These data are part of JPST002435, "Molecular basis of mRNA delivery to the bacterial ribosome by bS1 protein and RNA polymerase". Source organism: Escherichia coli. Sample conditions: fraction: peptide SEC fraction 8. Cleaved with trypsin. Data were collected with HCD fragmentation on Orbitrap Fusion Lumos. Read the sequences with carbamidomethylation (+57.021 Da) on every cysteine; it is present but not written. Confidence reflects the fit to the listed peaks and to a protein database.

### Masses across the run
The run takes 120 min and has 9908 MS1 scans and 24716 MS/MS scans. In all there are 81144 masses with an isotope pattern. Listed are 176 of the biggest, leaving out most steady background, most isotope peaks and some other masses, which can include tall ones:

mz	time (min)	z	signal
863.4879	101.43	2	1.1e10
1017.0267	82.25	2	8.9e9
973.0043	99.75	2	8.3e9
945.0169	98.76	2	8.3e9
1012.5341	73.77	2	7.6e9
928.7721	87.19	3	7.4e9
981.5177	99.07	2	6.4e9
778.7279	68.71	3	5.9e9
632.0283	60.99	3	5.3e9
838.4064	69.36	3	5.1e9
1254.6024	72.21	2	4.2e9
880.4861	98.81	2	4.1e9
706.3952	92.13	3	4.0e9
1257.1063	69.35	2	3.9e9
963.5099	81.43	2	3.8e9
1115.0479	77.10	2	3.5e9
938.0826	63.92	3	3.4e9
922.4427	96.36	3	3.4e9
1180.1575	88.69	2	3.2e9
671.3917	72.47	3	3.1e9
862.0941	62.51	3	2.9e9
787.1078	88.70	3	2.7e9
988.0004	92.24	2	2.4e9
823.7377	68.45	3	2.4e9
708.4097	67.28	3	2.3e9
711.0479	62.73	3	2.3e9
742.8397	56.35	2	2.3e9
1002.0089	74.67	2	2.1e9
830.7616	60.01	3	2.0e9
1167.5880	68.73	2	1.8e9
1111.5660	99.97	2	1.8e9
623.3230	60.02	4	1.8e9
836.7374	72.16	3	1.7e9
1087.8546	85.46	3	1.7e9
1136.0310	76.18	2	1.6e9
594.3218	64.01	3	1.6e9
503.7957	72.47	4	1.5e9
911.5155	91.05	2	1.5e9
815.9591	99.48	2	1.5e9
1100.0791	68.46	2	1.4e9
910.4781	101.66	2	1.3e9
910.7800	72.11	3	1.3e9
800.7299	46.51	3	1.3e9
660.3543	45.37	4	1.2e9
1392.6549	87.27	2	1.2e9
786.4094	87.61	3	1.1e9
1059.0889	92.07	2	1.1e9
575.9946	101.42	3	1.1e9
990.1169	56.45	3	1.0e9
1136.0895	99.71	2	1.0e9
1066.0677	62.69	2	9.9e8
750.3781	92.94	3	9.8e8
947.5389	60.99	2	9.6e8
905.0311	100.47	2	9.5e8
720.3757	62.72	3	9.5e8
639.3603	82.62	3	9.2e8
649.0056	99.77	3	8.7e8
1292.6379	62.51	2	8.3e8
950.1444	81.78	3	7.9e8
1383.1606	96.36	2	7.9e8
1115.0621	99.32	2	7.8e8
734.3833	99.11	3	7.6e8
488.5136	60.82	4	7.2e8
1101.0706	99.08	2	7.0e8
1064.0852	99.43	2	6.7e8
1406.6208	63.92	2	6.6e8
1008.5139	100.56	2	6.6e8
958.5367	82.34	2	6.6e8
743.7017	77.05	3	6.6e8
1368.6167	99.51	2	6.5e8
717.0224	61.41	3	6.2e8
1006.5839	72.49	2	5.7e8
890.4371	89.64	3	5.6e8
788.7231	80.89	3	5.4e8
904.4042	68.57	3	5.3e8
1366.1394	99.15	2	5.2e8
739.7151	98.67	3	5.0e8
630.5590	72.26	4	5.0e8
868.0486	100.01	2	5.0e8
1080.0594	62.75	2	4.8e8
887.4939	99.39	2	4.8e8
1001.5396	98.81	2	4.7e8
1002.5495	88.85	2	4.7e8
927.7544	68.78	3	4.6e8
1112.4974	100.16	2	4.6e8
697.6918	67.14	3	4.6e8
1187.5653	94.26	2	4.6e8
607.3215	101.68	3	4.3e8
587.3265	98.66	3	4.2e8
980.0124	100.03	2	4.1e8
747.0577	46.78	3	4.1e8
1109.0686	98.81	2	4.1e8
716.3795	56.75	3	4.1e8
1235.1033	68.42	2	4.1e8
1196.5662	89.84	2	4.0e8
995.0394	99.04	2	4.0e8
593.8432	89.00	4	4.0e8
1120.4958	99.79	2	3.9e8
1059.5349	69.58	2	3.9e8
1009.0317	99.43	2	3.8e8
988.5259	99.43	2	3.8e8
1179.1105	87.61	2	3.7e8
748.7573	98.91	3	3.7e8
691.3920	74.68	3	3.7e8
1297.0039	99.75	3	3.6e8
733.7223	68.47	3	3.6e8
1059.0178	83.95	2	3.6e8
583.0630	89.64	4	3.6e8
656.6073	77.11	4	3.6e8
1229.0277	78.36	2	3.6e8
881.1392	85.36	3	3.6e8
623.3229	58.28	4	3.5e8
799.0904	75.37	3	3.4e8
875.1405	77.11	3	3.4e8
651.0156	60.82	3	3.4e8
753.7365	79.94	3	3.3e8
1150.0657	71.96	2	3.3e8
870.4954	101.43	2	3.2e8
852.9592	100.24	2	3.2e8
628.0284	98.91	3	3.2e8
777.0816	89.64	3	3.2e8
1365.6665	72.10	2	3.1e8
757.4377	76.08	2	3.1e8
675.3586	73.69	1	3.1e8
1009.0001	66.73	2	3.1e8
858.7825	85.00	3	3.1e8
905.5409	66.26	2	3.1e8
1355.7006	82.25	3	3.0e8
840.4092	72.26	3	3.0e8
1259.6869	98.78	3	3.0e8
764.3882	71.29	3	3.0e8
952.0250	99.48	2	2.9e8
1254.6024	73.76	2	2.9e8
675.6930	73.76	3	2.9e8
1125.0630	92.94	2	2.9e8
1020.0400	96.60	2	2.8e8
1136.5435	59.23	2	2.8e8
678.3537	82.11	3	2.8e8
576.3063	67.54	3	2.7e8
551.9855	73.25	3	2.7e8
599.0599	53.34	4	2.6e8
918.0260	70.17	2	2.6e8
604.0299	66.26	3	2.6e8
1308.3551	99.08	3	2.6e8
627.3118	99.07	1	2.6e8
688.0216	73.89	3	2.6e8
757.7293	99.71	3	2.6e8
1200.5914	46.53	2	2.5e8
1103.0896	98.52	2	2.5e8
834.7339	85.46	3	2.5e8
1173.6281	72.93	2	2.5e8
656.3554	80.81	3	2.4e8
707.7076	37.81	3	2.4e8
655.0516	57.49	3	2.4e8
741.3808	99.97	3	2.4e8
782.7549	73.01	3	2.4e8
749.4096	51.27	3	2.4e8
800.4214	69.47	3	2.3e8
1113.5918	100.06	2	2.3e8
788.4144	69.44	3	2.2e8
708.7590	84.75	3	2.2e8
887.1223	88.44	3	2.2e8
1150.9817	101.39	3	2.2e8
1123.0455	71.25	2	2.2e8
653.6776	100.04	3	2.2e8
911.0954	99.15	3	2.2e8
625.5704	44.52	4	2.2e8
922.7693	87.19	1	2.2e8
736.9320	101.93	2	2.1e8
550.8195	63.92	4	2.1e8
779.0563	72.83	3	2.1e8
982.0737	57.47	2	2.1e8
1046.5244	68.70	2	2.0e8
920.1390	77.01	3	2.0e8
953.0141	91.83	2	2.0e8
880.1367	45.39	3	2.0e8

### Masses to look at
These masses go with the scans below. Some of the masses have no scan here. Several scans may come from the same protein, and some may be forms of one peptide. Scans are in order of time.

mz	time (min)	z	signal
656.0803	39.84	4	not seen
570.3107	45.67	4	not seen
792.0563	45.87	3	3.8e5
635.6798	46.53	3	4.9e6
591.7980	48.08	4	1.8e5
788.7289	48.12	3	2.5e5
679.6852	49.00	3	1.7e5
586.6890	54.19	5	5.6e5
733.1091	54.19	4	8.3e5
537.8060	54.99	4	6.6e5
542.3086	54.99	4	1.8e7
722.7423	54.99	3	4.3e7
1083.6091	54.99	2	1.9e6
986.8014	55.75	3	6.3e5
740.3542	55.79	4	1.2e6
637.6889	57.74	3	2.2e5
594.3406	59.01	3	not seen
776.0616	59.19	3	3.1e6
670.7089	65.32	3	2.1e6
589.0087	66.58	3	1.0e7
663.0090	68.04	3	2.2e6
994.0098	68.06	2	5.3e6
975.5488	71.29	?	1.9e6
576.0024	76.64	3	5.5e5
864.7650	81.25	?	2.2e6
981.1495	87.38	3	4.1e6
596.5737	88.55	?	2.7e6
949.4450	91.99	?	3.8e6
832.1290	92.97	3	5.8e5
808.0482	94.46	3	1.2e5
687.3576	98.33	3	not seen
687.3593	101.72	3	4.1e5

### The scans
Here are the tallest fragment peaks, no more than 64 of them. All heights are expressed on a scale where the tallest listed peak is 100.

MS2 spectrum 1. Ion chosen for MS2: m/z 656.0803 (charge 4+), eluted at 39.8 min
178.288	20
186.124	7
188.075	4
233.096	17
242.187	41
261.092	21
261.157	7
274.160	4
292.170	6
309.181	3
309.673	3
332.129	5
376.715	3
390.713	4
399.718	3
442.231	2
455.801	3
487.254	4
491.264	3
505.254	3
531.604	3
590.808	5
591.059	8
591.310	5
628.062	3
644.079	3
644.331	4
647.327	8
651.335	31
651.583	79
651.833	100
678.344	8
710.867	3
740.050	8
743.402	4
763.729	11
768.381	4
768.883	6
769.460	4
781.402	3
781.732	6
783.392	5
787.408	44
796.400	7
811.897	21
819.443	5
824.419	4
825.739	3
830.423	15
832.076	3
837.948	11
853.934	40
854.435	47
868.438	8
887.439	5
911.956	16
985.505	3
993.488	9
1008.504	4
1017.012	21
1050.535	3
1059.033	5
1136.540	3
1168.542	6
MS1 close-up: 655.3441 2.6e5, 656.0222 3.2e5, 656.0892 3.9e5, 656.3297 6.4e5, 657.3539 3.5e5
Fragment matches: 261.16 [y(2)]; 487.25 [y(4)]; 1050.54 [y(8)]; 710.87 [y(11) 2+]; 768.38 [y(12) 2+]; 811.90 [y(13) 2+]; 868.44 [y(14) 2+]; 911.96 [y(15) 2+]; 993.49 [y(16) 2+]; 399.72 [b(6) 2+]; 505.25 [b(4)-NH3]; 309.18 [b(5)-H2O 2+]; 309.67 [b(5)-NH3 2+]; 781.40 [b(6)-NH3]; 390.71 [b(6)-H2O 2+]; 491.26 [b(8)-NH3 2+]; 1059.03 [b(17)-NH3 2+]; 651.34 [parent-H2O 4+]; 651.58 [parent-NH3 4+]; 651.83 [parent-NH3 4+ 13C]; 768.88 [y(12) 2+ 13C]
Matches:
  QKQHLYSISDEQLRPYFPENK at M+1	55%
  QKQ[Deamidated]HLYSISDEQLRPYFPENK	25%
  Q[Deamidated]KQHLYSISDEQLRPYFPENK	5%

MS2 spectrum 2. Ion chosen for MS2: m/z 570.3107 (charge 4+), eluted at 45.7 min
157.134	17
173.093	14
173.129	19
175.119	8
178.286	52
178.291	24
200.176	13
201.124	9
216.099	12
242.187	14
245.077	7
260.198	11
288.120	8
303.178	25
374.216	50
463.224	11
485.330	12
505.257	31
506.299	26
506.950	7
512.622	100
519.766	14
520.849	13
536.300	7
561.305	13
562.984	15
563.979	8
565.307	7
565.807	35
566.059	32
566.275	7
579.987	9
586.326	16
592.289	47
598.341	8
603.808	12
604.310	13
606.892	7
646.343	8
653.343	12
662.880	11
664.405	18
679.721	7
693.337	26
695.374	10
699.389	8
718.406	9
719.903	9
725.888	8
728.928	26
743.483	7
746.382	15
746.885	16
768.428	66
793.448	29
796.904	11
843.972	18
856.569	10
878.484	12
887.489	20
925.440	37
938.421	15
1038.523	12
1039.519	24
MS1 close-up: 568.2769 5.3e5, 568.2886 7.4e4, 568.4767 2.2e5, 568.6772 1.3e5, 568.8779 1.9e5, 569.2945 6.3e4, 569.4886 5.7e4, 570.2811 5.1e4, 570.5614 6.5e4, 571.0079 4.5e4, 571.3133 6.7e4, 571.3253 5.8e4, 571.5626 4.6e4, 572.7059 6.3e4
Fragment matches: 175.12 [y(1)]; 303.18 [y(3)]; 374.22 [y(4)]; 505.26 [y(5)]; 592.29 [y(6)]; 693.34 [y(7)]; 242.19 [b(2)]; 743.48 [b(6)]; 856.57 [b(7)]; 485.33 [b(8) 2+]; 520.85 [b(9) 2+]; 606.89 [b(11) 2+]; 664.41 [b(12) 2+]; 728.93 [b(13) 2+]; 793.45 [b(14) 2+]; 843.97 [b(15) 2+]; 562.98 [b(15) 3+]; 887.49 [b(16) 2+]; 878.48 [b(16)-H2O 2+]; 565.81 [parent-H2O 4+]; 566.06 [parent-NH3 4+]; 288.12 [internal TAD]
Matches:
  LKKPLYILATADEETSMAGAR	99%

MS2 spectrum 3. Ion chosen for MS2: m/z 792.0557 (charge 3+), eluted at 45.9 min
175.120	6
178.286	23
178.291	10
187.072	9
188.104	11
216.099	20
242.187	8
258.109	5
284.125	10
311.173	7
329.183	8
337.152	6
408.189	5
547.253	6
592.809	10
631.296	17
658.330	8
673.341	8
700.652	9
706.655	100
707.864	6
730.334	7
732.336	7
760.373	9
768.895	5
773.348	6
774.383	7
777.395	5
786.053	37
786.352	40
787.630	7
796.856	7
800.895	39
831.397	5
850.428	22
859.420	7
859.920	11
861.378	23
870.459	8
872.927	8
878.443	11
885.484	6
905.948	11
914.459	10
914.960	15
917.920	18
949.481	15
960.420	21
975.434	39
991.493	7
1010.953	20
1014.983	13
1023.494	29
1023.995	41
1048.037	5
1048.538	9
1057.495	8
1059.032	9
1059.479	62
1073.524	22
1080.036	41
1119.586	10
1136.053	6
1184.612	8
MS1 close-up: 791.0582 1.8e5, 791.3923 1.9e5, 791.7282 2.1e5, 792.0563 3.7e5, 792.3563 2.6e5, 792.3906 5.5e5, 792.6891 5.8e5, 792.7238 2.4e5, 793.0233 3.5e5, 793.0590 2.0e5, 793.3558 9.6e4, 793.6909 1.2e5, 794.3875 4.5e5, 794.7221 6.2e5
Fragment matches: 175.12 [y(1)]; 777.40 [y(6)]; 878.44 [y(7)]; 949.48 [y(8)]; 1119.59 [y(10)]; 800.90 [y(15) 2+]; 850.43 [y(16) 2+]; 914.46 [y(17) 2+]; 1023.49 [y(18) 2+]; 1080.04 [y(19) 2+]; 216.10 [b(2)]; 329.18 [b(3)]; 547.25 [b(4)]; 774.38 [b(6)]; 831.40 [b(7)]; 760.37 [y(6)-NH3]; 885.48 [y(8)-CH4SO]; 768.90 [y(15)-CH4SO 2+]; 905.95 [y(17)-NH3 2+]; 991.49 [y(18)-CH4SO 2+]; 1014.98 [y(18)-NH3 2+]; 1048.04 [y(19)-CH4SO 2+]; 311.17 [b(3)-H2O]; 188.10 [a(2)]; 786.05 [parent-H2O 3+]; 914.96 [y(17) 2+ 13C]; 1024.00 [y(18) 2+ 13C]; 1048.54 [y(19)-CH4SO 2+ 13C]
Matches:
  NTLW[Dioxidation]QVGTDHAGIATQM[Oxidation]VVER	90%

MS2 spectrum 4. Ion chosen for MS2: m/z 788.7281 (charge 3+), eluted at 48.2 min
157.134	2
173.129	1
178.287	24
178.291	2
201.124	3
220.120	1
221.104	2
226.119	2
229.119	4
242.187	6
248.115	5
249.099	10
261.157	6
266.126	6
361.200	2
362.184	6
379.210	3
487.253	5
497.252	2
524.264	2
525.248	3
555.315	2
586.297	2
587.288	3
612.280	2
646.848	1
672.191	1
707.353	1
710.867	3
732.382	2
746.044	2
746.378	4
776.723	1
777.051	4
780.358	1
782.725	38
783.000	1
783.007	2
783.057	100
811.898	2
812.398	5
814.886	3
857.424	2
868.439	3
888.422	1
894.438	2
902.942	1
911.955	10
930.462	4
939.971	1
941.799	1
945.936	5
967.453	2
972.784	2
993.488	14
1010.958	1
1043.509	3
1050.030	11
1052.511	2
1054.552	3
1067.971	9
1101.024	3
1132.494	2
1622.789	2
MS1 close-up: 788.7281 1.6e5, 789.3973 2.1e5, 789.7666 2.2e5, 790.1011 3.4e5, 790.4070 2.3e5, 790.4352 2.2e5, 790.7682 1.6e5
Fragment matches: 261.16 [y(2)]; 487.25 [y(4)]; 894.44 [y(7)]; 710.87 [y(11) 2+]; 1622.79 [y(13)]; 811.90 [y(13) 2+]; 868.44 [y(14) 2+]; 911.96 [y(15) 2+]; 993.49 [y(16) 2+]; 1050.03 [y(17) 2+]; 746.04 [y(18) 3+]; 266.13 [b(2)]; 379.21 [b(3)]; 1052.51 [b(17) 2+]; 780.36 [y(6)-NH3]; 902.94 [y(15)-H2O 2+]; 248.12 [b(2)-H2O]; 249.10 [b(2)-NH3]; 361.20 [b(3)-H2O]; 362.18 [b(3)-NH3]; 524.26 [b(4)-H2O]; 525.25 [b(4)-NH3]; 612.28 [b(5)-NH3]; 812.40 [b(7)-NH3]; 857.42 [b(14)-NH3 2+]; 930.46 [b(15)-H2O 2+]; 1043.51 [b(17)-H2O 2+]; 1101.02 [b(18)-NH3 2+]; 782.73 [parent-H2O 3+]; 783.06 [parent-NH3 3+]; 173.13 [internal SI-CO]; 201.12 [internal SI]; 746.38 [y(18) 3+ 13C]
Matches:
  QHLYSISDEQLRPYFPENK	99%

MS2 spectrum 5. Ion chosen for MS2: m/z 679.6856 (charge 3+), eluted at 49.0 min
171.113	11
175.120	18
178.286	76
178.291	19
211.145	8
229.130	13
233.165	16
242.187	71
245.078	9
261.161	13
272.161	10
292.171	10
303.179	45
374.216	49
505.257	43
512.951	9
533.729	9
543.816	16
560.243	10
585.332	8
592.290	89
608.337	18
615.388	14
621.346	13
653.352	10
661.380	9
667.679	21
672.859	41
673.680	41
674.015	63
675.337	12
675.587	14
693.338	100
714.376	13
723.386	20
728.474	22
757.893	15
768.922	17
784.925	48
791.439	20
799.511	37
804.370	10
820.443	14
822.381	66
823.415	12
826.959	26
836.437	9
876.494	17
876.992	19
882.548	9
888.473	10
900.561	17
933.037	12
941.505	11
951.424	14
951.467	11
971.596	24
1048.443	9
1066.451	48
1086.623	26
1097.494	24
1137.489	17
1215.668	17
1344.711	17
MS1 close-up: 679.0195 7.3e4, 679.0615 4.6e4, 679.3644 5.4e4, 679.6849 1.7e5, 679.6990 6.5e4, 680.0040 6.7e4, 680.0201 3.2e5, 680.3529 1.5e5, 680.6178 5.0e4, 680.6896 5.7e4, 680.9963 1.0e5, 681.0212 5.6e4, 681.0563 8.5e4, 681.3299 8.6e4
Relative to scan 2, the neutral mass is about 241.18 Da lighter. Shared peaks include scan 2's y(1), y(3), y(4), y(5), y(6) and y(7). Moved by the same mass, divided by the ion's charge: that scan's b(7) to 615.39 (b(5) here), b(12) 2+ to 543.82 (b(10) 2+ here), b(13) 2+ to 608.34 (b(11) 2+ here), b(14) 2+ to 672.86 (b(12) 2+ here), b(15) 2+ to 723.39 (b(13) 2+ here).
Fragment matches: 175.12 [y(1)]; 303.18 [y(3)]; 374.22 [y(4)]; 505.26 [y(5)]; 592.29 [y(6)]; 693.34 [y(7)]; 822.38 [y(8)]; 951.42 [y(9)]; 1066.45 [y(10)]; 533.73 [y(10) 2+]; 1137.49 [y(11)]; 615.39 [b(5)]; 728.47 [b(6)]; 799.51 [b(7)]; 900.56 [b(8)]; 971.60 [b(9)]; 1086.62 [b(10)]; 543.82 [b(10) 2+]; 1215.67 [b(11)]; 608.34 [b(11) 2+]; 1344.71 [b(12)]; 672.86 [b(12) 2+]; 723.39 [b(13) 2+]; 229.13 [y(2)-NH3]; 804.37 [y(8)-H2O]; 1048.44 [y(10)-H2O]; 560.24 [y(11)-H2O 2+]; 882.55 [b(8)-H2O]; 714.38 [b(13)-H2O 2+]; 757.89 [b(14)-H2O 2+]; 823.42 [b(15)-H2O 2+]; 673.68 [parent-H2O 3+]; 674.02 [parent-NH3 3+]; 211.15 [internal PL]; 245.08 [internal DE]
Matches:
  KPLYILATADEETSMAGAR	99%

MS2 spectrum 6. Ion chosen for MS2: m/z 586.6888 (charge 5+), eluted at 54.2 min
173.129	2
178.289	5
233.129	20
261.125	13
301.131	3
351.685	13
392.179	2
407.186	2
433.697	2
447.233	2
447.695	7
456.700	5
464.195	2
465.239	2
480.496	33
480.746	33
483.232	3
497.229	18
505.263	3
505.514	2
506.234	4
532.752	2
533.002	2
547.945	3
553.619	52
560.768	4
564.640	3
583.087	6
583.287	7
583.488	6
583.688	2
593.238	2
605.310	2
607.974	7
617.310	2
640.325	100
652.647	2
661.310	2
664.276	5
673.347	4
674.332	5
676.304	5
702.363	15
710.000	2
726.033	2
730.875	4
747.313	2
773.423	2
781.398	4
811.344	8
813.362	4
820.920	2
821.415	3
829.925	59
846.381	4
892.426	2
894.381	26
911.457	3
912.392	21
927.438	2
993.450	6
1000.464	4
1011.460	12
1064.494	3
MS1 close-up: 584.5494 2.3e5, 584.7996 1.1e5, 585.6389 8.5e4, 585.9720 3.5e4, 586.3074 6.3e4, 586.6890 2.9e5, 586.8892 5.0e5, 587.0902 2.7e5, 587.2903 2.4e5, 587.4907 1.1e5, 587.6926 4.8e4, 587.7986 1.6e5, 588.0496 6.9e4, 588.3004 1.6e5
Fragment matches: 447.23 [y(4)]; 676.30 [y(7)]; 813.36 [y(8)]; 407.19 [y(8) 2+]; 560.77 [y(11) 2+]; 617.31 [y(12) 2+]; 674.33 [y(13) 2+]; 730.88 [y(14) 2+]; 781.40 [y(15) 2+]; 829.93 [y(16) 2+]; 553.62 [y(16) 3+]; 911.46 [y(17) 2+]; 607.97 [y(17) 3+]; 640.33 [y(18) 3+]; 673.35 [y(19) 3+]; 301.13 [b(2)]; 464.20 [b(3)]; 593.24 [b(4)]; 664.28 [b(5)]; 811.34 [b(6)]; 912.39 [b(7)]; 456.70 [b(7) 2+]; 1011.46 [b(8)]; 506.23 [b(8) 2+]; 820.92 [y(16)-H2O 2+]; 821.42 [y(16)-NH3 2+]; 894.38 [b(7)-H2O]; 447.70 [b(7)-H2O 2+]; 993.45 [b(8)-H2O]; 497.23 [b(8)-H2O 2+]; 583.09 [parent-H2O 5+]; 583.29 [parent-NH3 5+]; 233.13 [internal PY-CO]; 261.13 [internal PY]; 583.49 [parent-NH3 5+ 13C]; 583.69 [parent-NH3 5+ 13C2]
Matches:
  YHYEAFTVPYPTLNLGHIHGGDASNR	99%

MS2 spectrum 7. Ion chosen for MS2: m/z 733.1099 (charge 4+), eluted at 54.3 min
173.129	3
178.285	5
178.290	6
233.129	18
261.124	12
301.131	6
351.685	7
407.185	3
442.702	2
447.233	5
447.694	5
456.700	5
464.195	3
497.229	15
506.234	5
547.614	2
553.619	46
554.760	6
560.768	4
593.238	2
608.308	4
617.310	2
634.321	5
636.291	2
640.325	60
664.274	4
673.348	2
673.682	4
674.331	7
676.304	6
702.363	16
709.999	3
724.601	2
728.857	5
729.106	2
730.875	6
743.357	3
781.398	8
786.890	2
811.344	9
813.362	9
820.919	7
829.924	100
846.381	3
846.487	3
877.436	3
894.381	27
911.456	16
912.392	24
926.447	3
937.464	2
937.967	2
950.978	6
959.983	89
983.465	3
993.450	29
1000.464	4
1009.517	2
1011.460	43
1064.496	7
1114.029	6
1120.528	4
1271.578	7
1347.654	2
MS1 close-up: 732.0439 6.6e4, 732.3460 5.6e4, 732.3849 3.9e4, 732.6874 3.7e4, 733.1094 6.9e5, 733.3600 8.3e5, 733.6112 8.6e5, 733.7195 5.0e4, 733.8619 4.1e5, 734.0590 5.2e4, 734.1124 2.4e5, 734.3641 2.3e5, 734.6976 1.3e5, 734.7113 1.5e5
The same neutral mass as scan 6, in a different charge state and at about the same time. Recurring here: that scan's y(13) 2+, y(14) 2+, y(15) 2+, y(16) 2+, y(16) 3+, y(17) 2+, y(18) 3+ and y(19) 3+.
Fragment matches: 447.23 [y(4)]; 676.30 [y(7)]; 813.36 [y(8)]; 407.19 [y(8) 2+]; 926.45 [y(9)]; 1120.53 [y(11)]; 560.77 [y(11) 2+]; 617.31 [y(12) 2+]; 1347.65 [y(13)]; 674.33 [y(13) 2+]; 730.88 [y(14) 2+]; 781.40 [y(15) 2+]; 829.92 [y(16) 2+]; 553.62 [y(16) 3+]; 911.46 [y(17) 2+]; 959.98 [y(18) 2+]; 640.33 [y(18) 3+]; 1009.52 [y(19) 2+]; 673.35 [y(19) 3+]; 301.13 [b(2)]; 464.20 [b(3)]; 593.24 [b(4)]; 664.27 [b(5)]; 811.34 [b(6)]; 912.39 [b(7)]; 456.70 [b(7) 2+]; 1011.46 [b(8)]; 506.23 [b(8) 2+]; 554.76 [b(9) 2+]; 1271.58 [b(10)]; 636.29 [b(10) 2+]; 608.31 [y(12)-H2O 2+]; 820.92 [y(16)-H2O 2+]; 950.98 [y(18)-H2O 2+]; 894.38 [b(7)-H2O]; 447.69 [b(7)-H2O 2+]; 993.45 [b(8)-H2O]; 497.23 [b(8)-H2O 2+]; 983.47 [a(8)]; 728.86 [parent-NH3 4+]; 233.13 [internal PY-CO]; 261.12 [internal PY]; 673.68 [y(19) 3+ 13C]; 729.11 [parent-NH3 4+ 13C]
Matches:
  YHYEAFTVPYPTLNLGHIHGGDASNR	99%

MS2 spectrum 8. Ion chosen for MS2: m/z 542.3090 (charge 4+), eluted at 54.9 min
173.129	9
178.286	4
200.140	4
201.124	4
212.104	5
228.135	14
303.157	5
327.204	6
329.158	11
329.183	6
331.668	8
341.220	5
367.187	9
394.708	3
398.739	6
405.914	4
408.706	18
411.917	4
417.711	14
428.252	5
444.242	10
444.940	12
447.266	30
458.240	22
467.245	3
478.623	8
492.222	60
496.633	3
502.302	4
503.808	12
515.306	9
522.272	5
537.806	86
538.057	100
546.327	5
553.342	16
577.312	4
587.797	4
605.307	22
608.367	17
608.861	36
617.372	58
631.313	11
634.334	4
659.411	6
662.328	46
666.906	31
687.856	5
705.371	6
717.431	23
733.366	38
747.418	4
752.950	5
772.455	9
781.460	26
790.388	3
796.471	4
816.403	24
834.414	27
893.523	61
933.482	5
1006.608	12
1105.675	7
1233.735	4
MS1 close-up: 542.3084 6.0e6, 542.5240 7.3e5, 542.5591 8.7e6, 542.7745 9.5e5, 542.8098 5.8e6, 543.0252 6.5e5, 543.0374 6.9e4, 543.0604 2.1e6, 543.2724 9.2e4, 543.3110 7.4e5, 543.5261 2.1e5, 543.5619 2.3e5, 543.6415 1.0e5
Fragment matches: 546.33 [y(5)]; 659.41 [y(6)]; 796.47 [y(7)]; 398.74 [y(7) 2+]; 893.52 [y(8)]; 447.27 [y(8) 2+]; 1006.61 [y(9)]; 503.81 [y(9) 2+]; 1105.68 [y(10)]; 553.34 [y(10) 2+]; 1233.74 [y(11)]; 617.37 [y(11) 2+]; 411.92 [y(11) 3+]; 666.91 [y(12) 2+]; 444.94 [y(12) 3+]; 717.43 [y(13) 2+]; 478.62 [y(13) 3+]; 752.95 [y(14) 2+]; 502.30 [y(14) 3+]; 781.46 [y(15) 2+]; 329.16 [b(3)]; 492.22 [b(4)]; 605.31 [b(5)]; 303.16 [b(5) 2+]; 662.33 [b(6)]; 331.67 [b(6) 2+]; 733.37 [b(7)]; 367.19 [b(7) 2+]; 834.41 [b(8)]; 417.71 [b(8) 2+]; 933.48 [b(9)]; 467.25 [b(9) 2+]; 428.25 [y(4)-NH3]; 608.37 [y(11)-H2O 2+]; 608.86 [y(11)-NH3 2+]; 772.46 [y(15)-H2O 2+]; 816.40 [b(8)-H2O]; 408.71 [b(8)-H2O 2+]; 458.24 [b(9)-H2O 2+]; 522.27 [b(10)-H2O 2+]; 577.31 [a(5)]; 634.33 [a(6)]; 705.37 [a(7)]; 537.81 [parent-H2O 4+]; 538.06 [parent-NH3 4+]; 173.13 [internal TV-CO]; 200.14 [internal VQ-CO]; 201.12 [internal TV]; 228.14 [internal VQ]; 327.20 [internal VQV]; 329.18 [internal TVQ]; 341.22 [internal QVI]
Matches:
  RGDYLGATVQVIPHITNAIK	99%

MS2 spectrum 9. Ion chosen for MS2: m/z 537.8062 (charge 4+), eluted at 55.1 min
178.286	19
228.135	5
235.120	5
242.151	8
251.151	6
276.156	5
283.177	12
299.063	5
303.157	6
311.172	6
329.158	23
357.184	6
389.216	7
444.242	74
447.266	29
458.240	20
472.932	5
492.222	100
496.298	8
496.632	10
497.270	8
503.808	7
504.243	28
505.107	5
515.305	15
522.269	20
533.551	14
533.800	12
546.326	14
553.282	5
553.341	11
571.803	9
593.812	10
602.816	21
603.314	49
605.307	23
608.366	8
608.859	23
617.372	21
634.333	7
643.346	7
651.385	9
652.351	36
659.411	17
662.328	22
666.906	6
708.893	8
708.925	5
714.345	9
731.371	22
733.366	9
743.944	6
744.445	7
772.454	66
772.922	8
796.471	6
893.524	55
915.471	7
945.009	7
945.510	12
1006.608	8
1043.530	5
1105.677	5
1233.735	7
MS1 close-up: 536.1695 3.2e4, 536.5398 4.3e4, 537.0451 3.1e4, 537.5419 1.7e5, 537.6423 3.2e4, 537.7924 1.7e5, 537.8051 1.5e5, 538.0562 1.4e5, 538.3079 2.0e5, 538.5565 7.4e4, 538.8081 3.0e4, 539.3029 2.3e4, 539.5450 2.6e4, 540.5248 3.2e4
Against scan 8, the neutral mass is about 18.01 Da lighter. The peaks in common include that scan's y(8) 2+, y(9), y(9) 2+, y(10), y(10) 2+, y(11), y(11) 2+ and y(12) 2+. Shifted by that mass, divided by the ion's charge: that scan's b(9) to 915.47, b(9) 2+ to 458.24, y(14) 2+ to 743.94, y(14) 3+ to 496.30, y(15) 2+ to 772.45.
Fragment matches: 546.33 [y(5)]; 659.41 [y(6)]; 796.47 [y(7)]; 893.52 [y(8)]; 447.27 [y(8) 2+]; 1006.61 [y(9)]; 503.81 [y(9) 2+]; 1105.68 [y(10)]; 553.34 [y(10) 2+]; 1233.74 [y(11)]; 617.37 [y(11) 2+]; 666.91 [y(12) 2+]; 743.94 [y(14) 2+]; 496.30 [y(14) 3+]; 772.45 [y(15) 2+]; 515.31 [y(15) 3+]; 329.16 [b(3)]; 492.22 [b(4)]; 605.31 [b(5)]; 303.16 [b(5) 2+]; 662.33 [b(6)]; 733.37 [b(7)]; 915.47 [b(9)]; 458.24 [b(9) 2+]; 1043.53 [b(10)]; 522.27 [b(10) 2+]; 571.80 [b(11) 2+]; 497.27 [b(14) 3+]; 945.01 [b(18) 2+]; 608.37 [y(11)-H2O 2+]; 608.86 [y(11)-NH3 2+]; 634.33 [a(6)]; 533.55 [parent-NH3 4+]; 228.14 [internal VQ]; 235.12 [internal PH]; 242.15 [internal LGA]; 251.15 [internal HI]; 311.17 [internal T[Dehydrated]VQ]; 496.63 [y(14) 3+ 13C]; 533.80 [parent-NH3 4+ 13C]; 744.45 [y(14) 2+ 13C]; 945.51 [b(18) 2+ 13C]
Matches:
  RGDYLGAT[Dehydrated]VQVIPHITNAIK	90%

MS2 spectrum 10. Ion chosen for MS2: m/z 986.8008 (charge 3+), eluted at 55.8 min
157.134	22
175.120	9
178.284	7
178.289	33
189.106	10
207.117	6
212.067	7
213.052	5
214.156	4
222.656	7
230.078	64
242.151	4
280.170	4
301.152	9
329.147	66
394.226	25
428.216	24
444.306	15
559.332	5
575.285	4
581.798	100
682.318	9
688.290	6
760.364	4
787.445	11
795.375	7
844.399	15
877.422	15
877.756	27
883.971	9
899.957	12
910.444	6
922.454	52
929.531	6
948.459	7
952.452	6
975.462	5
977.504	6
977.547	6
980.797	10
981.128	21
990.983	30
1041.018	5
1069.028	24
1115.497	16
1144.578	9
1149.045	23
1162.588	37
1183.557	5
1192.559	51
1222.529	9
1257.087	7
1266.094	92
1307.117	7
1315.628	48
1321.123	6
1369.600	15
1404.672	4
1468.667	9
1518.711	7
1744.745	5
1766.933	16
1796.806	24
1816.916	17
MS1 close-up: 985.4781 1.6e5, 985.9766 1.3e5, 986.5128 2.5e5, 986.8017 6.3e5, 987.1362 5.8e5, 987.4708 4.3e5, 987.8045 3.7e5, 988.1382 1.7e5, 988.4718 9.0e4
Fragment matches: 175.12 [y(1)]; 444.31 [y(3)]; 222.66 [y(3) 2+]; 559.33 [y(4)]; 280.17 [y(4) 2+]; 787.45 [y(6)]; 394.23 [y(6) 2+]; 1162.59 [y(9)]; 581.80 [y(9) 2+]; 760.36 [y(12) 2+]; 922.45 [y(15) 2+]; 990.98 [y(16) 2+]; 1069.03 [y(18) 2+]; 1149.05 [y(19) 2+]; 1192.56 [y(20) 2+]; 1266.09 [y(21) 2+]; 1315.63 [y(22) 2+]; 877.42 [y(22) 3+]; 910.44 [y(23) 3+]; 948.46 [y(24) 3+]; 230.08 [b(2)]; 329.15 [b(3)]; 428.22 [b(4)]; 575.29 [b(5)]; 1115.50 [b(10)]; 1796.81 [b(16)]; 1144.58 [y(9)-H2O]; 1183.56 [y(20)-H2O 2+]; 1257.09 [y(21)-H2O 2+]; 1307.12 [y(22)-NH3 2+]; 212.07 [b(2)-H2O]; 213.05 [b(2)-NH3]; 301.15 [a(3)]; 980.80 [parent-H2O 3+]; 981.13 [parent-NH3 3+]; 682.32 [internal PLNQND]; 877.76 [y(22) 3+ 13C]
Matches:
  DNVVFSCGVHPLNQNDPYDVEDLRR	99%

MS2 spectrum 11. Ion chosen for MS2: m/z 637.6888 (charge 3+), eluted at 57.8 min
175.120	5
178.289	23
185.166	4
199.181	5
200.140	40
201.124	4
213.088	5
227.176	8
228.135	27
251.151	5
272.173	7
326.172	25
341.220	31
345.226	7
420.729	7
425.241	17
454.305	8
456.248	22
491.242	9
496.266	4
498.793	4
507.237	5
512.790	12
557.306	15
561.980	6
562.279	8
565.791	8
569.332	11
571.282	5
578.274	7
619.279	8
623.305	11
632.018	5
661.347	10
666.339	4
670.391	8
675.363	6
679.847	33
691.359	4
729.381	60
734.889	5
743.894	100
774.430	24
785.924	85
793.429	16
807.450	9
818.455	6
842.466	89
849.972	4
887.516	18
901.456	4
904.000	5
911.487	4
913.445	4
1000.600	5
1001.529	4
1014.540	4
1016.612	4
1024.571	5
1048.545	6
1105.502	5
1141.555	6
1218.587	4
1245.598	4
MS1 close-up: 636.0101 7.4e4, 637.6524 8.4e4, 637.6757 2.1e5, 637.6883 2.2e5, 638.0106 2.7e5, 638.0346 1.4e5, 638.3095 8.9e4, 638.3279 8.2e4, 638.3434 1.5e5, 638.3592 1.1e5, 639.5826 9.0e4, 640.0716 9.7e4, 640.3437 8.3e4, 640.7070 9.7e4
Fragment matches: 175.12 [y(1)]; 345.23 [y(3)]; 557.31 [y(5)]; 670.39 [y(6)]; 807.45 [y(7)]; 1001.53 [y(9)]; 565.79 [y(10) 2+]; 1245.60 [y(11)]; 623.31 [y(11) 2+]; 679.85 [y(12) 2+]; 729.38 [y(13) 2+]; 785.92 [y(14) 2+]; 842.47 [y(15) 2+]; 561.98 [y(15) 3+]; 228.14 [b(2)]; 341.22 [b(3)]; 454.31 [b(4)]; 200.14 [a(2)]; 632.02 [parent-NH3 3+]; 199.18 [internal LL-CO]; 213.09 [internal PD]; 227.18 [internal LL]; 251.15 [internal HL]; 326.17 [internal LPD]; 425.24 [internal LPDV]
Matches:
  NLLLVLDEGHHLPDVAR	99%

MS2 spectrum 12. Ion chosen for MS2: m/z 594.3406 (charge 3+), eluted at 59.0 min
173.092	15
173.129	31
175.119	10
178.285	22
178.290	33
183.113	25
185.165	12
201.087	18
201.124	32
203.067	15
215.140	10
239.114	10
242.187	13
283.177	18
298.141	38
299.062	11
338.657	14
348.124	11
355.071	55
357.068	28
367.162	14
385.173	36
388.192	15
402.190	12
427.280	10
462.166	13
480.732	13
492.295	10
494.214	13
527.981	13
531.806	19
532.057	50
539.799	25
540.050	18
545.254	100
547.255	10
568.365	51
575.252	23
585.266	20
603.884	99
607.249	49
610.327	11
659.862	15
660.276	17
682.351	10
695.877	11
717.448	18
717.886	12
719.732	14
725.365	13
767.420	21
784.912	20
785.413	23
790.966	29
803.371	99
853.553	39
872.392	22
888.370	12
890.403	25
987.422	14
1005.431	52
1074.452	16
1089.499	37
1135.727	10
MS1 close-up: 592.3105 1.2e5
Fragment matches: 175.12 [y(1)]; 853.55 [y(7)]; 427.28 [y(7) 2+]; 1135.73 [y(10)]; 568.37 [y(10) 2+]; 603.88 [y(11) 2+]; 717.45 [y(13) 2+]; 790.97 [y(14) 2+]; 201.09 [b(2)]; 348.12 [b(3)]; 462.17 [b(4)]; 575.25 [b(5)]; 682.35 [b(13)-NH3 2+]; 173.09 [a(2)]; 547.26 [a(5)]; 283.18 [internal PGK]
Matches:
  AEM[Oxidation]NIAPGKPLELLLR	90%

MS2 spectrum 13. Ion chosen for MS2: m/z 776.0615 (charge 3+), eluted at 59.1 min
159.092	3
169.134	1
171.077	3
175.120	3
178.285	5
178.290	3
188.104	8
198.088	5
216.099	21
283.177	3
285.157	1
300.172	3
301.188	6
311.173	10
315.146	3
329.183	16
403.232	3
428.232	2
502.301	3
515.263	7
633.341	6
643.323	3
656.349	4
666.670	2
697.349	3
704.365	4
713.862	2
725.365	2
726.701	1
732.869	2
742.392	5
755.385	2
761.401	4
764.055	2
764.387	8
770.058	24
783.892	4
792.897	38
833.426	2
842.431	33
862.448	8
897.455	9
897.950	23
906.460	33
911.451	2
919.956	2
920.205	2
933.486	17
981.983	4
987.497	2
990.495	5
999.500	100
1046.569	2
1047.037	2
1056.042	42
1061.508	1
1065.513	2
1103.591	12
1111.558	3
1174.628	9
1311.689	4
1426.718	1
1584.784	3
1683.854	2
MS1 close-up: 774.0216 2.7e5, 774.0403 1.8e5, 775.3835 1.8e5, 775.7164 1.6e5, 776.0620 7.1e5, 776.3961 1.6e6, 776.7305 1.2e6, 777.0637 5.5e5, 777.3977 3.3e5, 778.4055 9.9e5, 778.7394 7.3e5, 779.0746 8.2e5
Against scan 3, the neutral mass is about 47.98 Da lighter. Shared peaks include that scan's b(2), b(3) and y(1). Shifted by that mass, divided by the ion's charge: scan 3's y(18) 2+ to 999.50, y(19) 2+ to 1056.04.
Fragment matches: 175.12 [y(1)]; 403.23 [y(3)]; 502.30 [y(4)]; 633.34 [y(5)]; 761.40 [y(6)]; 862.45 [y(7)]; 933.49 [y(8)]; 1046.57 [y(9)]; 1103.59 [y(10)]; 1174.63 [y(11)]; 1311.69 [y(12)]; 656.35 [y(12) 2+]; 1426.72 [y(13)]; 713.86 [y(13) 2+]; 764.39 [y(14) 2+]; 1584.78 [y(15)]; 792.90 [y(15) 2+]; 1683.85 [y(16)]; 842.43 [y(16) 2+]; 906.46 [y(17) 2+]; 999.50 [y(18) 2+]; 666.67 [y(18) 3+]; 1056.04 [y(19) 2+]; 704.37 [y(19) 3+]; 216.10 [b(2)]; 329.18 [b(3)]; 515.26 [b(4)]; 643.32 [b(5)]; 742.39 [b(6)]; 697.35 [b(13) 2+]; 732.87 [b(14) 2+]; 755.39 [y(14)-H2O 2+]; 783.89 [y(15)-H2O 2+]; 833.43 [y(16)-H2O 2+]; 897.46 [y(17)-H2O 2+]; 897.95 [y(17)-NH3 2+]; 990.50 [y(18)-H2O 2+]; 1047.04 [y(19)-H2O 2+]; 198.09 [b(2)-H2O]; 311.17 [b(3)-H2O]; 725.37 [b(6)-NH3]; 188.10 [a(2)]; 301.19 [a(3)]; 770.06 [parent-H2O 3+]; 285.16 [internal QVG]; 300.17 [internal LW]; 315.15 [internal WQ]; 428.23 [internal LWQ]; 159.09 [W immonium]
Matches:
  NTLWQVGTDHAGIATQMVVER	99%

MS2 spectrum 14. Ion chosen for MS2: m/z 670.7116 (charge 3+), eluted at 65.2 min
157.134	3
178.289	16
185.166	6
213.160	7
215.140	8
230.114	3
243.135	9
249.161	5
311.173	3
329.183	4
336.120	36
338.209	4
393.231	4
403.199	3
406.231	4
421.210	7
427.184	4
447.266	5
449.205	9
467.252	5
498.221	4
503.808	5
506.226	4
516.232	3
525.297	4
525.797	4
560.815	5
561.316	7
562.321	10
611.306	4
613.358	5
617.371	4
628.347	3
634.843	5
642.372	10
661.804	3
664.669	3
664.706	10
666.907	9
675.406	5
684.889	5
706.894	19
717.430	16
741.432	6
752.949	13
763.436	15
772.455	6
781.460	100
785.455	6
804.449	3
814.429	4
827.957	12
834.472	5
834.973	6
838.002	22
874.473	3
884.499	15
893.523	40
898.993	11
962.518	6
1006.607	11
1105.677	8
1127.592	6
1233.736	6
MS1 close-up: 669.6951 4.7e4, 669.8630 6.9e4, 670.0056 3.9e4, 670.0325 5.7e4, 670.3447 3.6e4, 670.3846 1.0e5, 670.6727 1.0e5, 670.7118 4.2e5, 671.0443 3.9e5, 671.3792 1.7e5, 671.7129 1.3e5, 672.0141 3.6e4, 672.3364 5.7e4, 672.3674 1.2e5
Compared with scan 8, this peptide measures about 156.09 Da lighter. The peaks in common include scan 8's y(9) 2+, y(10), y(11), y(11) 2+, y(12) 2+, y(13) 2+, y(14) 2+ and y(15) 2+. Moved by the same mass: scan 8's b(4) to 336.12 (b(3) here), b(5) to 449.21 (b(4) here), b(6) to 506.23 (b(5) here).
Fragment matches: 893.52 [y(8)]; 447.27 [y(8) 2+]; 1006.61 [y(9)]; 503.81 [y(9) 2+]; 1105.68 [y(10)]; 1233.74 [y(11)]; 617.37 [y(11) 2+]; 666.91 [y(12) 2+]; 717.43 [y(13) 2+]; 752.95 [y(14) 2+]; 781.46 [y(15) 2+]; 838.00 [y(16) 2+]; 613.36 [y(17) 3+]; 336.12 [b(3)]; 449.21 [b(4)]; 506.23 [b(5)]; 772.46 [y(15)-H2O 2+]; 421.21 [a(4)]; 664.71 [parent-H2O 3+]; 185.17 [internal VI-CO]; 213.16 [internal VI]; 215.14 [internal IT]; 230.11 [internal GAT]; 311.17 [internal TVQ-H2O]; 329.18 [internal TVQ]
Matches:
  GDYLGATVQVIPHITNAIK	99%
Further peaks fit a co-eluting peptide: ESDLALMTNAGTEIGVASTK [z=3] - 406.23 [y(4)]; 516.23 [b(5)]; 562.32 [y(6)]; 675.41 [y(7)]; 804.45 [y(8)]; 962.52 [y(10)]

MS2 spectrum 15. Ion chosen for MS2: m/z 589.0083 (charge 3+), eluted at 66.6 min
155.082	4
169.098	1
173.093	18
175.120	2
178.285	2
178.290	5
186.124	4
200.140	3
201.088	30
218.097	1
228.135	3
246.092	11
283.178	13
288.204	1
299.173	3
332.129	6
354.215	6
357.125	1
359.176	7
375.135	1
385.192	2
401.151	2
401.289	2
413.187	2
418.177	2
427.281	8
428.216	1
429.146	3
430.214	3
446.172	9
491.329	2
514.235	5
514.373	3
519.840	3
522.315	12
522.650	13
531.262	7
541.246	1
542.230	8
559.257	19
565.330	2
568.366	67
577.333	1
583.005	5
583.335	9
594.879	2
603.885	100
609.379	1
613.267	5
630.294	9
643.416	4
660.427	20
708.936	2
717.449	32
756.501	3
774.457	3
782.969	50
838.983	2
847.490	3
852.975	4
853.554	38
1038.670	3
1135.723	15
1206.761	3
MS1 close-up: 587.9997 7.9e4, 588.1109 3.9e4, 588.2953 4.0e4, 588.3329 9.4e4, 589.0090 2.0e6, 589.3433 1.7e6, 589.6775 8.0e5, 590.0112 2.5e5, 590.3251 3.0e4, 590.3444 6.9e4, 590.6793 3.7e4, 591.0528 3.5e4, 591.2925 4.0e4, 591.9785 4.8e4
Compared with scan 12, this peptide measures about 16.00 Da lighter. Shared peaks include scan 12's b(2), y(1), y(7), y(7) 2+, y(10), y(10) 2+, y(11) 2+ and y(13) 2+. Shifted by that mass, divided by the ion's charge: scan 12's b(3) to 332.13, b(4) to 446.17, b(5) to 559.26, y(14) 2+ to 782.97.
Fragment matches: 175.12 [y(1)]; 288.20 [y(2)]; 401.29 [y(3)]; 514.37 [y(4)]; 643.42 [y(5)]; 756.50 [y(6)]; 853.55 [y(7)]; 427.28 [y(7) 2+]; 491.33 [y(8) 2+]; 1038.67 [y(9)]; 519.84 [y(9) 2+]; 1135.72 [y(10)]; 568.37 [y(10) 2+]; 1206.76 [y(11)]; 603.89 [y(11) 2+]; 660.43 [y(12) 2+]; 717.45 [y(13) 2+]; 782.97 [y(14) 2+]; 522.32 [y(14) 3+]; 847.49 [y(15) 2+]; 565.33 [y(15) 3+]; 201.09 [b(2)]; 332.13 [b(3)]; 446.17 [b(4)]; 559.26 [b(5)]; 630.29 [b(6)]; 594.88 [y(11)-H2O 2+]; 708.94 [y(13)-NH3 2+]; 774.46 [y(14)-NH3 2+]; 838.98 [y(15)-NH3 2+]; 429.15 [b(4)-NH3]; 541.25 [b(5)-H2O]; 542.23 [b(5)-NH3]; 613.27 [b(6)-NH3]; 173.09 [a(2)]; 418.18 [a(4)]; 531.26 [a(5)]; 583.01 [parent-H2O 3+]; 583.34 [parent-NH3 3+]; 155.08 [internal PG]; 169.10 [internal AP]; 186.12 [internal GK]; 200.14 [internal NI-CO]; 218.10 [internal MN-CO]; 228.14 [internal NI]; 246.09 [internal MN]; 283.18 [internal PGK]; 299.17 [internal NIA]; 354.22 [internal APGK]; 357.13 [internal EMN-H2O]; 359.18 [internal MNI]; 375.14 [internal EMN]; 430.21 [internal MNIA]; 522.65 [y(14) 3+ 13C]
Matches:
  AEMNIAPGKPLELLLR	99%

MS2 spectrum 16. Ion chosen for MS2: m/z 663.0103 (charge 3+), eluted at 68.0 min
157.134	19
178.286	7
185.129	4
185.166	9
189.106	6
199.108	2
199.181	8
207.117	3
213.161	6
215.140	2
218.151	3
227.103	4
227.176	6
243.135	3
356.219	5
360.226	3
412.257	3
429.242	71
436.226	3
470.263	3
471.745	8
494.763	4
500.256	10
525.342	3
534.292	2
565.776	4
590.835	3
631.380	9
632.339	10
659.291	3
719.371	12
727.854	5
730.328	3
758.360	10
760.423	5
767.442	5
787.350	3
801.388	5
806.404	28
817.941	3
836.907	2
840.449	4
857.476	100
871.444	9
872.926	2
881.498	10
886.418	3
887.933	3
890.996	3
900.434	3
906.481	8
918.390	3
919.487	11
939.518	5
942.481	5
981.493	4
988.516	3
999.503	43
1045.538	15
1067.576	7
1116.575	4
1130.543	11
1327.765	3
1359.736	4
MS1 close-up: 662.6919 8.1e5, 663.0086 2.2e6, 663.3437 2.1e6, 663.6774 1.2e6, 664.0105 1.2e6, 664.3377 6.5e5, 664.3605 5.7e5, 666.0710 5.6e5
Fragment matches: 218.15 [y(2)]; 360.23 [y(4)]; 631.38 [y(7)]; 760.42 [y(8)]; 857.48 [y(9)]; 988.52 [y(10)]; 494.76 [y(10) 2+]; 1045.54 [y(11)]; 1116.58 [y(12)]; 887.93 [y(18) 2+]; 213.16 [b(2)]; 758.36 [b(7)]; 871.44 [b(8)]; 942.48 [b(9)]; 999.50 [b(10)]; 1130.54 [b(11)]; 840.45 [y(9)-NH3]; 981.49 [b(10)-H2O]; 185.17 [a(2)]; 157.13 [internal LA-CO]; 185.13 [internal LA]; 199.11 [internal PE-CO]; 215.14 [internal EL-CO]; 227.10 [internal PE]; 243.14 [internal EL]
Matches:
  LVTDEAELAGMPESALAAAK	98%

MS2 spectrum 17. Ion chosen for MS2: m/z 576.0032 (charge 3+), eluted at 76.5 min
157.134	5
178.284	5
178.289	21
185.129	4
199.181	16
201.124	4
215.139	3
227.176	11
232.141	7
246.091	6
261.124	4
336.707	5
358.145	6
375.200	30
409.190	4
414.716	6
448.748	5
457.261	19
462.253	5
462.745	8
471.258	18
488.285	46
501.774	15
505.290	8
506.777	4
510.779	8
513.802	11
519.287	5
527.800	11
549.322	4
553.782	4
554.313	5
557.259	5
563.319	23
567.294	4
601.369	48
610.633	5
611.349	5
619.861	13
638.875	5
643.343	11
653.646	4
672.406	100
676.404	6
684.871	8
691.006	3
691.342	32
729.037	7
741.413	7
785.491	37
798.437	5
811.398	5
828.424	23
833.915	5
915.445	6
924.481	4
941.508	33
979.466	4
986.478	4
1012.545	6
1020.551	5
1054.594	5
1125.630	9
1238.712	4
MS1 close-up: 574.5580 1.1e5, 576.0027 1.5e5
Fragment matches: 232.14 [y(2)]; 375.20 [y(3)]; 488.29 [y(4)]; 601.37 [y(5)]; 672.41 [y(6)]; 336.71 [y(6) 2+]; 785.49 [y(7)]; 828.42 [b(8)]; 414.72 [b(8) 2+]; 941.51 [b(9)]; 471.26 [b(9) 2+]; 1054.59 [b(10)]; 527.80 [b(10) 2+]; 1125.63 [b(11)]; 563.32 [b(11) 2+]; 1238.71 [b(12)]; 619.86 [b(12) 2+]; 676.40 [b(13) 2+]; 798.44 [y(15)-NH3 2+]; 811.40 [b(8)-NH3]; 924.48 [b(9)-NH3]; 462.25 [b(9)-H2O 2+]; 462.75 [b(9)-NH3 2+]; 519.29 [b(10)-NH3 2+]; 554.31 [b(11)-H2O 2+]; 611.35 [b(12)-NH3 2+]; 157.13 [internal LA-CO]; 185.13 [internal LA]; 199.18 [internal LL-CO]; 227.18 [internal LL]
Matches:
  LKGNTGE[Methyl]NLLALLE[Methyl]GR	30%
  something else	70%

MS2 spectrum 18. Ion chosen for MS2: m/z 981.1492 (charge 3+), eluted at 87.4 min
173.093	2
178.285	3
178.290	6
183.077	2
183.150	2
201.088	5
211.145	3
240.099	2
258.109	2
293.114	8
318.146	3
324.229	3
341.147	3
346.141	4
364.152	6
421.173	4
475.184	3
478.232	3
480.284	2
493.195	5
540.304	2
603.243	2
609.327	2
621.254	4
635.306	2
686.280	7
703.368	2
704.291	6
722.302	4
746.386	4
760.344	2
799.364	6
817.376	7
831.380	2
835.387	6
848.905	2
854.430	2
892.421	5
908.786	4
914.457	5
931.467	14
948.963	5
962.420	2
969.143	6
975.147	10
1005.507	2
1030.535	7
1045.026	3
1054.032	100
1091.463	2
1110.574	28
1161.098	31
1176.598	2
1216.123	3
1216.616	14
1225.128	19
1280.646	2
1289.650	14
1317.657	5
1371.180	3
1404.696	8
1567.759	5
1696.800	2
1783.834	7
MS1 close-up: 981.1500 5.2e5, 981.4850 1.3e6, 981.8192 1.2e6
Fragment matches: 480.28 [y(4)]; 609.33 [y(5)]; 746.39 [y(6)]; 931.47 [y(8)]; 1030.54 [y(9)]; 1216.62 [y(10)]; 1317.66 [y(11)]; 1404.70 [y(12)]; 1567.76 [y(13)]; 1696.80 [y(14)]; 848.91 [y(14) 2+]; 1783.83 [y(15)]; 892.42 [y(15) 2+]; 948.96 [y(16) 2+]; 1005.51 [y(17) 2+]; 1054.03 [y(18) 2+]; 1110.57 [y(19) 2+]; 1161.10 [y(20) 2+]; 1225.13 [y(21) 2+]; 1289.65 [y(22) 2+]; 1371.18 [y(23) 2+]; 914.46 [y(23) 3+]; 201.09 [b(2)]; 364.15 [b(3)]; 493.20 [b(4)]; 621.25 [b(5)]; 722.30 [b(6)]; 835.39 [b(7)]; 1045.03 [y(18)-H2O 2+]; 1216.12 [y(21)-H2O 2+]; 1280.65 [y(22)-H2O 2+]; 183.08 [b(2)-H2O]; 346.14 [b(3)-H2O]; 475.18 [b(4)-H2O]; 603.24 [b(5)-H2O]; 704.29 [b(6)-H2O]; 817.38 [b(7)-H2O]; 173.09 [a(2)]; 975.15 [parent-H2O 3+]; 183.15 [internal LP-CO]; 211.15 [internal LP]; 240.10 [internal EQ-H2O]; 258.11 [internal EQ]; 293.11 [internal YE]; 324.23 [internal LPL]; 421.17 [internal YEQ]; 540.30 [internal PLLSE]; 703.37 [internal PLLSEY]
Matches:
  EAYEQTLPLLSEYSTWVGQHEGLYK	99%

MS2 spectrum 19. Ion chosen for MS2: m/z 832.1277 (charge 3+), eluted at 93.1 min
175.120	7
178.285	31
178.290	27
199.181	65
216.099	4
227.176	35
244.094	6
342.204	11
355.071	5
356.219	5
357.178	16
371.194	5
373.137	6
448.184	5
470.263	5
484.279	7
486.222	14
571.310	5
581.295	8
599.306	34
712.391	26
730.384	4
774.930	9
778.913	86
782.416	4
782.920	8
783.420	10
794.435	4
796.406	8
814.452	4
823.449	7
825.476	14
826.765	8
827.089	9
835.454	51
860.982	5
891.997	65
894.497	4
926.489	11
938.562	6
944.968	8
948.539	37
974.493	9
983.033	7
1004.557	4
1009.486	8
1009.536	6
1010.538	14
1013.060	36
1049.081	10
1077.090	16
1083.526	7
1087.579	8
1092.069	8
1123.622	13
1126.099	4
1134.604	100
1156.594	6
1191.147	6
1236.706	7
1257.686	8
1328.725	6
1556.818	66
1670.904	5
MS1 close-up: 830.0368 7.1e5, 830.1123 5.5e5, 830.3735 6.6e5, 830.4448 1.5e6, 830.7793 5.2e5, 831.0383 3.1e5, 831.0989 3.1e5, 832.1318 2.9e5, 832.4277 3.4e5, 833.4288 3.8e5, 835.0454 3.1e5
Fragment matches: 175.12 [y(1)]; 974.49 [y(8)]; 1087.58 [y(9)]; 1257.69 [y(11)]; 1328.73 [y(12)]; 730.38 [y(13) 2+]; 1556.82 [y(14)]; 778.91 [y(14) 2+]; 835.45 [y(15) 2+]; 892.00 [y(16) 2+]; 948.54 [y(17) 2+]; 1013.06 [y(18) 2+]; 1077.09 [y(20) 2+]; 1134.60 [y(21) 2+]; 1191.15 [y(22) 2+]; 794.44 [y(22) 3+]; 227.18 [b(2)]; 342.20 [b(3)]; 470.26 [b(5)]; 599.31 [b(6)]; 712.39 [b(7)]; 825.48 [b(8)]; 938.56 [b(9)]; 1004.56 [y(18)-NH3 2+]; 1126.10 [y(21)-NH3 2+]; 581.30 [b(6)-H2O]; 199.18 [a(2)]; 571.31 [a(6)]; 244.09 [internal DGA]; 356.22 [internal ELL]; 357.18 [internal IDGA]; 371.19 [internal GAEL]; 373.14 [internal DGAE]
Matches:
  IIDGAELLIPMAGLINKEDELAR	99%

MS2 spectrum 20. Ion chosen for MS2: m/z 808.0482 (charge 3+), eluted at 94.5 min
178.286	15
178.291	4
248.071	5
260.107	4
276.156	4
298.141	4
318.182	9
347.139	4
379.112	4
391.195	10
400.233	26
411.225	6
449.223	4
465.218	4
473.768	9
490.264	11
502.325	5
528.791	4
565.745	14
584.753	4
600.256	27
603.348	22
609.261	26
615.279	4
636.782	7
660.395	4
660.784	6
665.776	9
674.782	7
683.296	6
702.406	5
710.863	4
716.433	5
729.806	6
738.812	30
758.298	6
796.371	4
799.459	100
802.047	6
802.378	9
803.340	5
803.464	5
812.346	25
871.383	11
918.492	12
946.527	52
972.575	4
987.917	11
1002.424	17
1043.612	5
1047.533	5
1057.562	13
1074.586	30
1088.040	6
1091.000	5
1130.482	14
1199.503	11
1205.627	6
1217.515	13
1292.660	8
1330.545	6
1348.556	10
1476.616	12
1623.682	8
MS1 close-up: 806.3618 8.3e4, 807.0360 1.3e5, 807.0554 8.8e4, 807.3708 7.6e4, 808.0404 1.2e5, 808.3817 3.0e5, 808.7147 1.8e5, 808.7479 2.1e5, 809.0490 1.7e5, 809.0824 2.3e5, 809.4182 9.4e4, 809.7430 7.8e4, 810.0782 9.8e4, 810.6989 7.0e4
Fragment matches: 276.16 [y(2)]; 502.33 [y(4)]; 702.41 [y(6)]; 799.46 [y(7)]; 400.23 [y(7) 2+]; 946.53 [y(8)]; 473.77 [y(8) 2+]; 1074.59 [y(9)]; 1205.63 [y(10)]; 1292.66 [y(11)]; 710.86 [y(12) 2+]; 1088.04 [y(18) 2+]; 248.07 [b(2)]; 379.11 [b(3)]; 758.30 [b(6)]; 871.38 [b(7)]; 1002.42 [b(8)]; 1130.48 [b(9)]; 565.75 [b(9) 2+]; 1217.52 [b(10)]; 609.26 [b(10) 2+]; 1348.56 [b(11)]; 674.78 [b(11) 2+]; 1476.62 [b(12)]; 738.81 [b(12) 2+]; 1623.68 [b(13)]; 812.35 [b(13) 2+]; 1057.56 [y(9)-NH3]; 528.79 [y(9)-H2O 2+]; 1199.50 [b(10)-H2O]; 600.26 [b(10)-H2O 2+]; 1330.55 [b(11)-H2O]; 665.78 [b(11)-H2O 2+]; 729.81 [b(12)-H2O 2+]; 803.34 [b(13)-H2O 2+]; 802.05 [parent-H2O 3+]; 802.38 [parent-NH3 3+]; 260.11 [internal MQ]; 298.14 [internal PAE]; 347.14 [internal MQS]; 411.23 [internal PAEL]
Matches:
  CSMIEHIMQSMQFPAELIEK	98%

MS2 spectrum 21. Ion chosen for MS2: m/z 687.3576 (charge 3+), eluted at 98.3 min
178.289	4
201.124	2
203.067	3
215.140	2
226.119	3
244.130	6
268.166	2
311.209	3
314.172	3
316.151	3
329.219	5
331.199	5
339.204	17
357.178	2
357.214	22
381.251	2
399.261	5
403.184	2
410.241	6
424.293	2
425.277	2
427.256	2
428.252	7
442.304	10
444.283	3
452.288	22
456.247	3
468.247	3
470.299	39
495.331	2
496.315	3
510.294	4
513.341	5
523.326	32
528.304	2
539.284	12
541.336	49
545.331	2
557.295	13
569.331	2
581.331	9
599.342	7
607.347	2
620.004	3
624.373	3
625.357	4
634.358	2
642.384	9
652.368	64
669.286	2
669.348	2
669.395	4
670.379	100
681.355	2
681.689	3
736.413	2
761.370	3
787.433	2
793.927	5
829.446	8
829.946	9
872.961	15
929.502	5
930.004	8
Fragment matches: 510.29 [y(4)]; 736.41 [y(12) 2+]; 793.93 [y(13) 2+]; 829.45 [y(14) 2+]; 872.96 [y(15) 2+]; 929.50 [y(16) 2+]; 620.00 [y(16) 3+]; 203.07 [b(2)]; 316.15 [b(3)]; 403.18 [b(4)]; 681.36 [parent-H2O 3+]; 681.69 [parent-NH3 3+]; 829.95 [y(14) 2+ 13C]; 930.00 [y(16) 2+ 13C]
Matches:
  SDLSADINE[Methyl]HLIVELYSK	20%
  SDLSADINEHLIVE[Methyl]LYSK	20%
  something else	60%

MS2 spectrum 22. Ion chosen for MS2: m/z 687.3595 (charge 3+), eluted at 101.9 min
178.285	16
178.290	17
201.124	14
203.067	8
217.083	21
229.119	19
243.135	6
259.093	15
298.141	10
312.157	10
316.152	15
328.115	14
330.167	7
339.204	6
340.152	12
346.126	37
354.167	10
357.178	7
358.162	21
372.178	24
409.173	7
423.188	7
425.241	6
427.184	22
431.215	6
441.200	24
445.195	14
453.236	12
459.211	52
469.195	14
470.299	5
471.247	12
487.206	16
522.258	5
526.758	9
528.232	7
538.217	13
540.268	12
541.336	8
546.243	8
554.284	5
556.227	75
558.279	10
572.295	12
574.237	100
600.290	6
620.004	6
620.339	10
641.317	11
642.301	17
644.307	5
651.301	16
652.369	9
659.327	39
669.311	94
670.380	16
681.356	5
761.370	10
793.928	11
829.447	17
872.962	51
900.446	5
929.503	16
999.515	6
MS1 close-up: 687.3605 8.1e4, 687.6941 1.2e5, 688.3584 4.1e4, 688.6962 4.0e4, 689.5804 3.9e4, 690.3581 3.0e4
Fragment matches: 793.93 [y(13) 2+]; 829.45 [y(14) 2+]; 872.96 [y(15) 2+]; 929.50 [y(16) 2+]; 620.00 [y(16) 3+]; 203.07 [b(2)]; 316.15 [b(3)]; 298.14 [b(3)-H2O]; 681.36 [parent-H2O 3+]; 620.34 [y(16) 3+ 13C]
Matches:
  SDLSADINEHLIVE[Methyl]LYSK	15%
  SDLSADINE[Methyl]HLIVELYSK	15%
  SDLSAD[Methyl]INEHLIVELYSK	5%
  something else	65%

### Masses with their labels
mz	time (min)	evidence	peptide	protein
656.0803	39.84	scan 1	QKQHLYSISDEQLRPYFPENK at M+1 (uncertain)	prlC
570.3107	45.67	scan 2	LKKPLYILATADEETSMAGAR	argE
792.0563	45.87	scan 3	NTLW[Dioxidation]QVGTDHAGIATQM[Oxidation]VVER	valS
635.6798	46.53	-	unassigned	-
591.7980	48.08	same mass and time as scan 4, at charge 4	QHLYSISDEQLRPYFPENK	prlC
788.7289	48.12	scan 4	QHLYSISDEQLRPYFPENK	prlC
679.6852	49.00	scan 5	KPLYILATADEETSMAGAR	argE
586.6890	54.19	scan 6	YHYEAFTVPYPTLNLGHIHGGDASNR	argE
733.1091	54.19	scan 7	YHYEAFTVPYPTLNLGHIHGGDASNR	argE
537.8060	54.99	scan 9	RGDYLGAT[Dehydrated]VQVIPHITNAIK	pyrG
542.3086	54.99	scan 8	RGDYLGATVQVIPHITNAIK	pyrG
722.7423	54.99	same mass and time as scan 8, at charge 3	RGDYLGATVQVIPHITNAIK	pyrG
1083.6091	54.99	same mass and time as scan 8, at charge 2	RGDYLGATVQVIPHITNAIK	pyrG
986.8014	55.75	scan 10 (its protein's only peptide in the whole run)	DNVVFSCGVHPLNQNDPYDVEDLRR	ycfH (rests on one peptide)
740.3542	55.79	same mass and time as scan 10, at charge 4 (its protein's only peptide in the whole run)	DNVVFSCGVHPLNQNDPYDVEDLRR	ycfH (rests on one peptide)
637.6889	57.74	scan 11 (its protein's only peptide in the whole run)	NLLLVLDEGHHLPDVAR	dinG (rests on one peptide)
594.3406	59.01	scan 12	AEM[Oxidation]NIAPGKPLELLLR	valS
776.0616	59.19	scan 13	NTLWQVGTDHAGIATQMVVER	valS
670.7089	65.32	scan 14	GDYLGATVQVIPHITNAIK	pyrG
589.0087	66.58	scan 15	AEMNIAPGKPLELLLR	valS
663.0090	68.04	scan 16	LVTDEAELAGMPESALAAAK	prlC
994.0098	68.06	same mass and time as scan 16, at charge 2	LVTDEAELAGMPESALAAAK	prlC
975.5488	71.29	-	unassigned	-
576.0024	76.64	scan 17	LKGNTGE[Methyl]NLLALLE[Methyl]GR (only a guess)	rpsD, if the peptide is right
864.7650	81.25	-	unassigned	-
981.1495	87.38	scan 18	EAYEQTLPLLSEYSTWVGQHEGLYK	prlC
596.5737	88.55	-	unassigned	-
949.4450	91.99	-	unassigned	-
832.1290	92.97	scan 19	IIDGAELLIPMAGLINKEDELAR	valS
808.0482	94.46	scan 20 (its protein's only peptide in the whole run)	CSMIEHIMQSMQFPAELIEK	seqA (rests on one peptide)
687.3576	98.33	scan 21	SDLSADINE[Methyl]HLIVELYSK (only a guess)	rpsD, if the peptide is right
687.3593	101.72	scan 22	SDLSADINEHLIVE[Methyl]LYSK (only a guess)	rpsD, if the peptide is right

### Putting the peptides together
- Scans 1, 4, 16 and 18: 4 peptides of Oligopeptidase A (prlC, P27298). These scans cover residues 84-108, 180-199 and 341-361 of its 680 residues.
- Scans 2, 5, 6 and 7: 3 peptides of Acetylornithine deacetylase (argE, P23908). These scans cover residues 132-152 and 227-252 of its 383 residues.
- Scans 3, 12, 13, 15 and 19: 3 peptides of Valine--tRNA ligase (valS, Q8XCB3). These scans cover residues 72-92, 812-827 and 869-891 of its 951 residues.
- Scans 8, 9 and 14: 2 peptides of CTP synthase (pyrG, P0A7E7). These scans cover residues 105-124 of its 545 residues.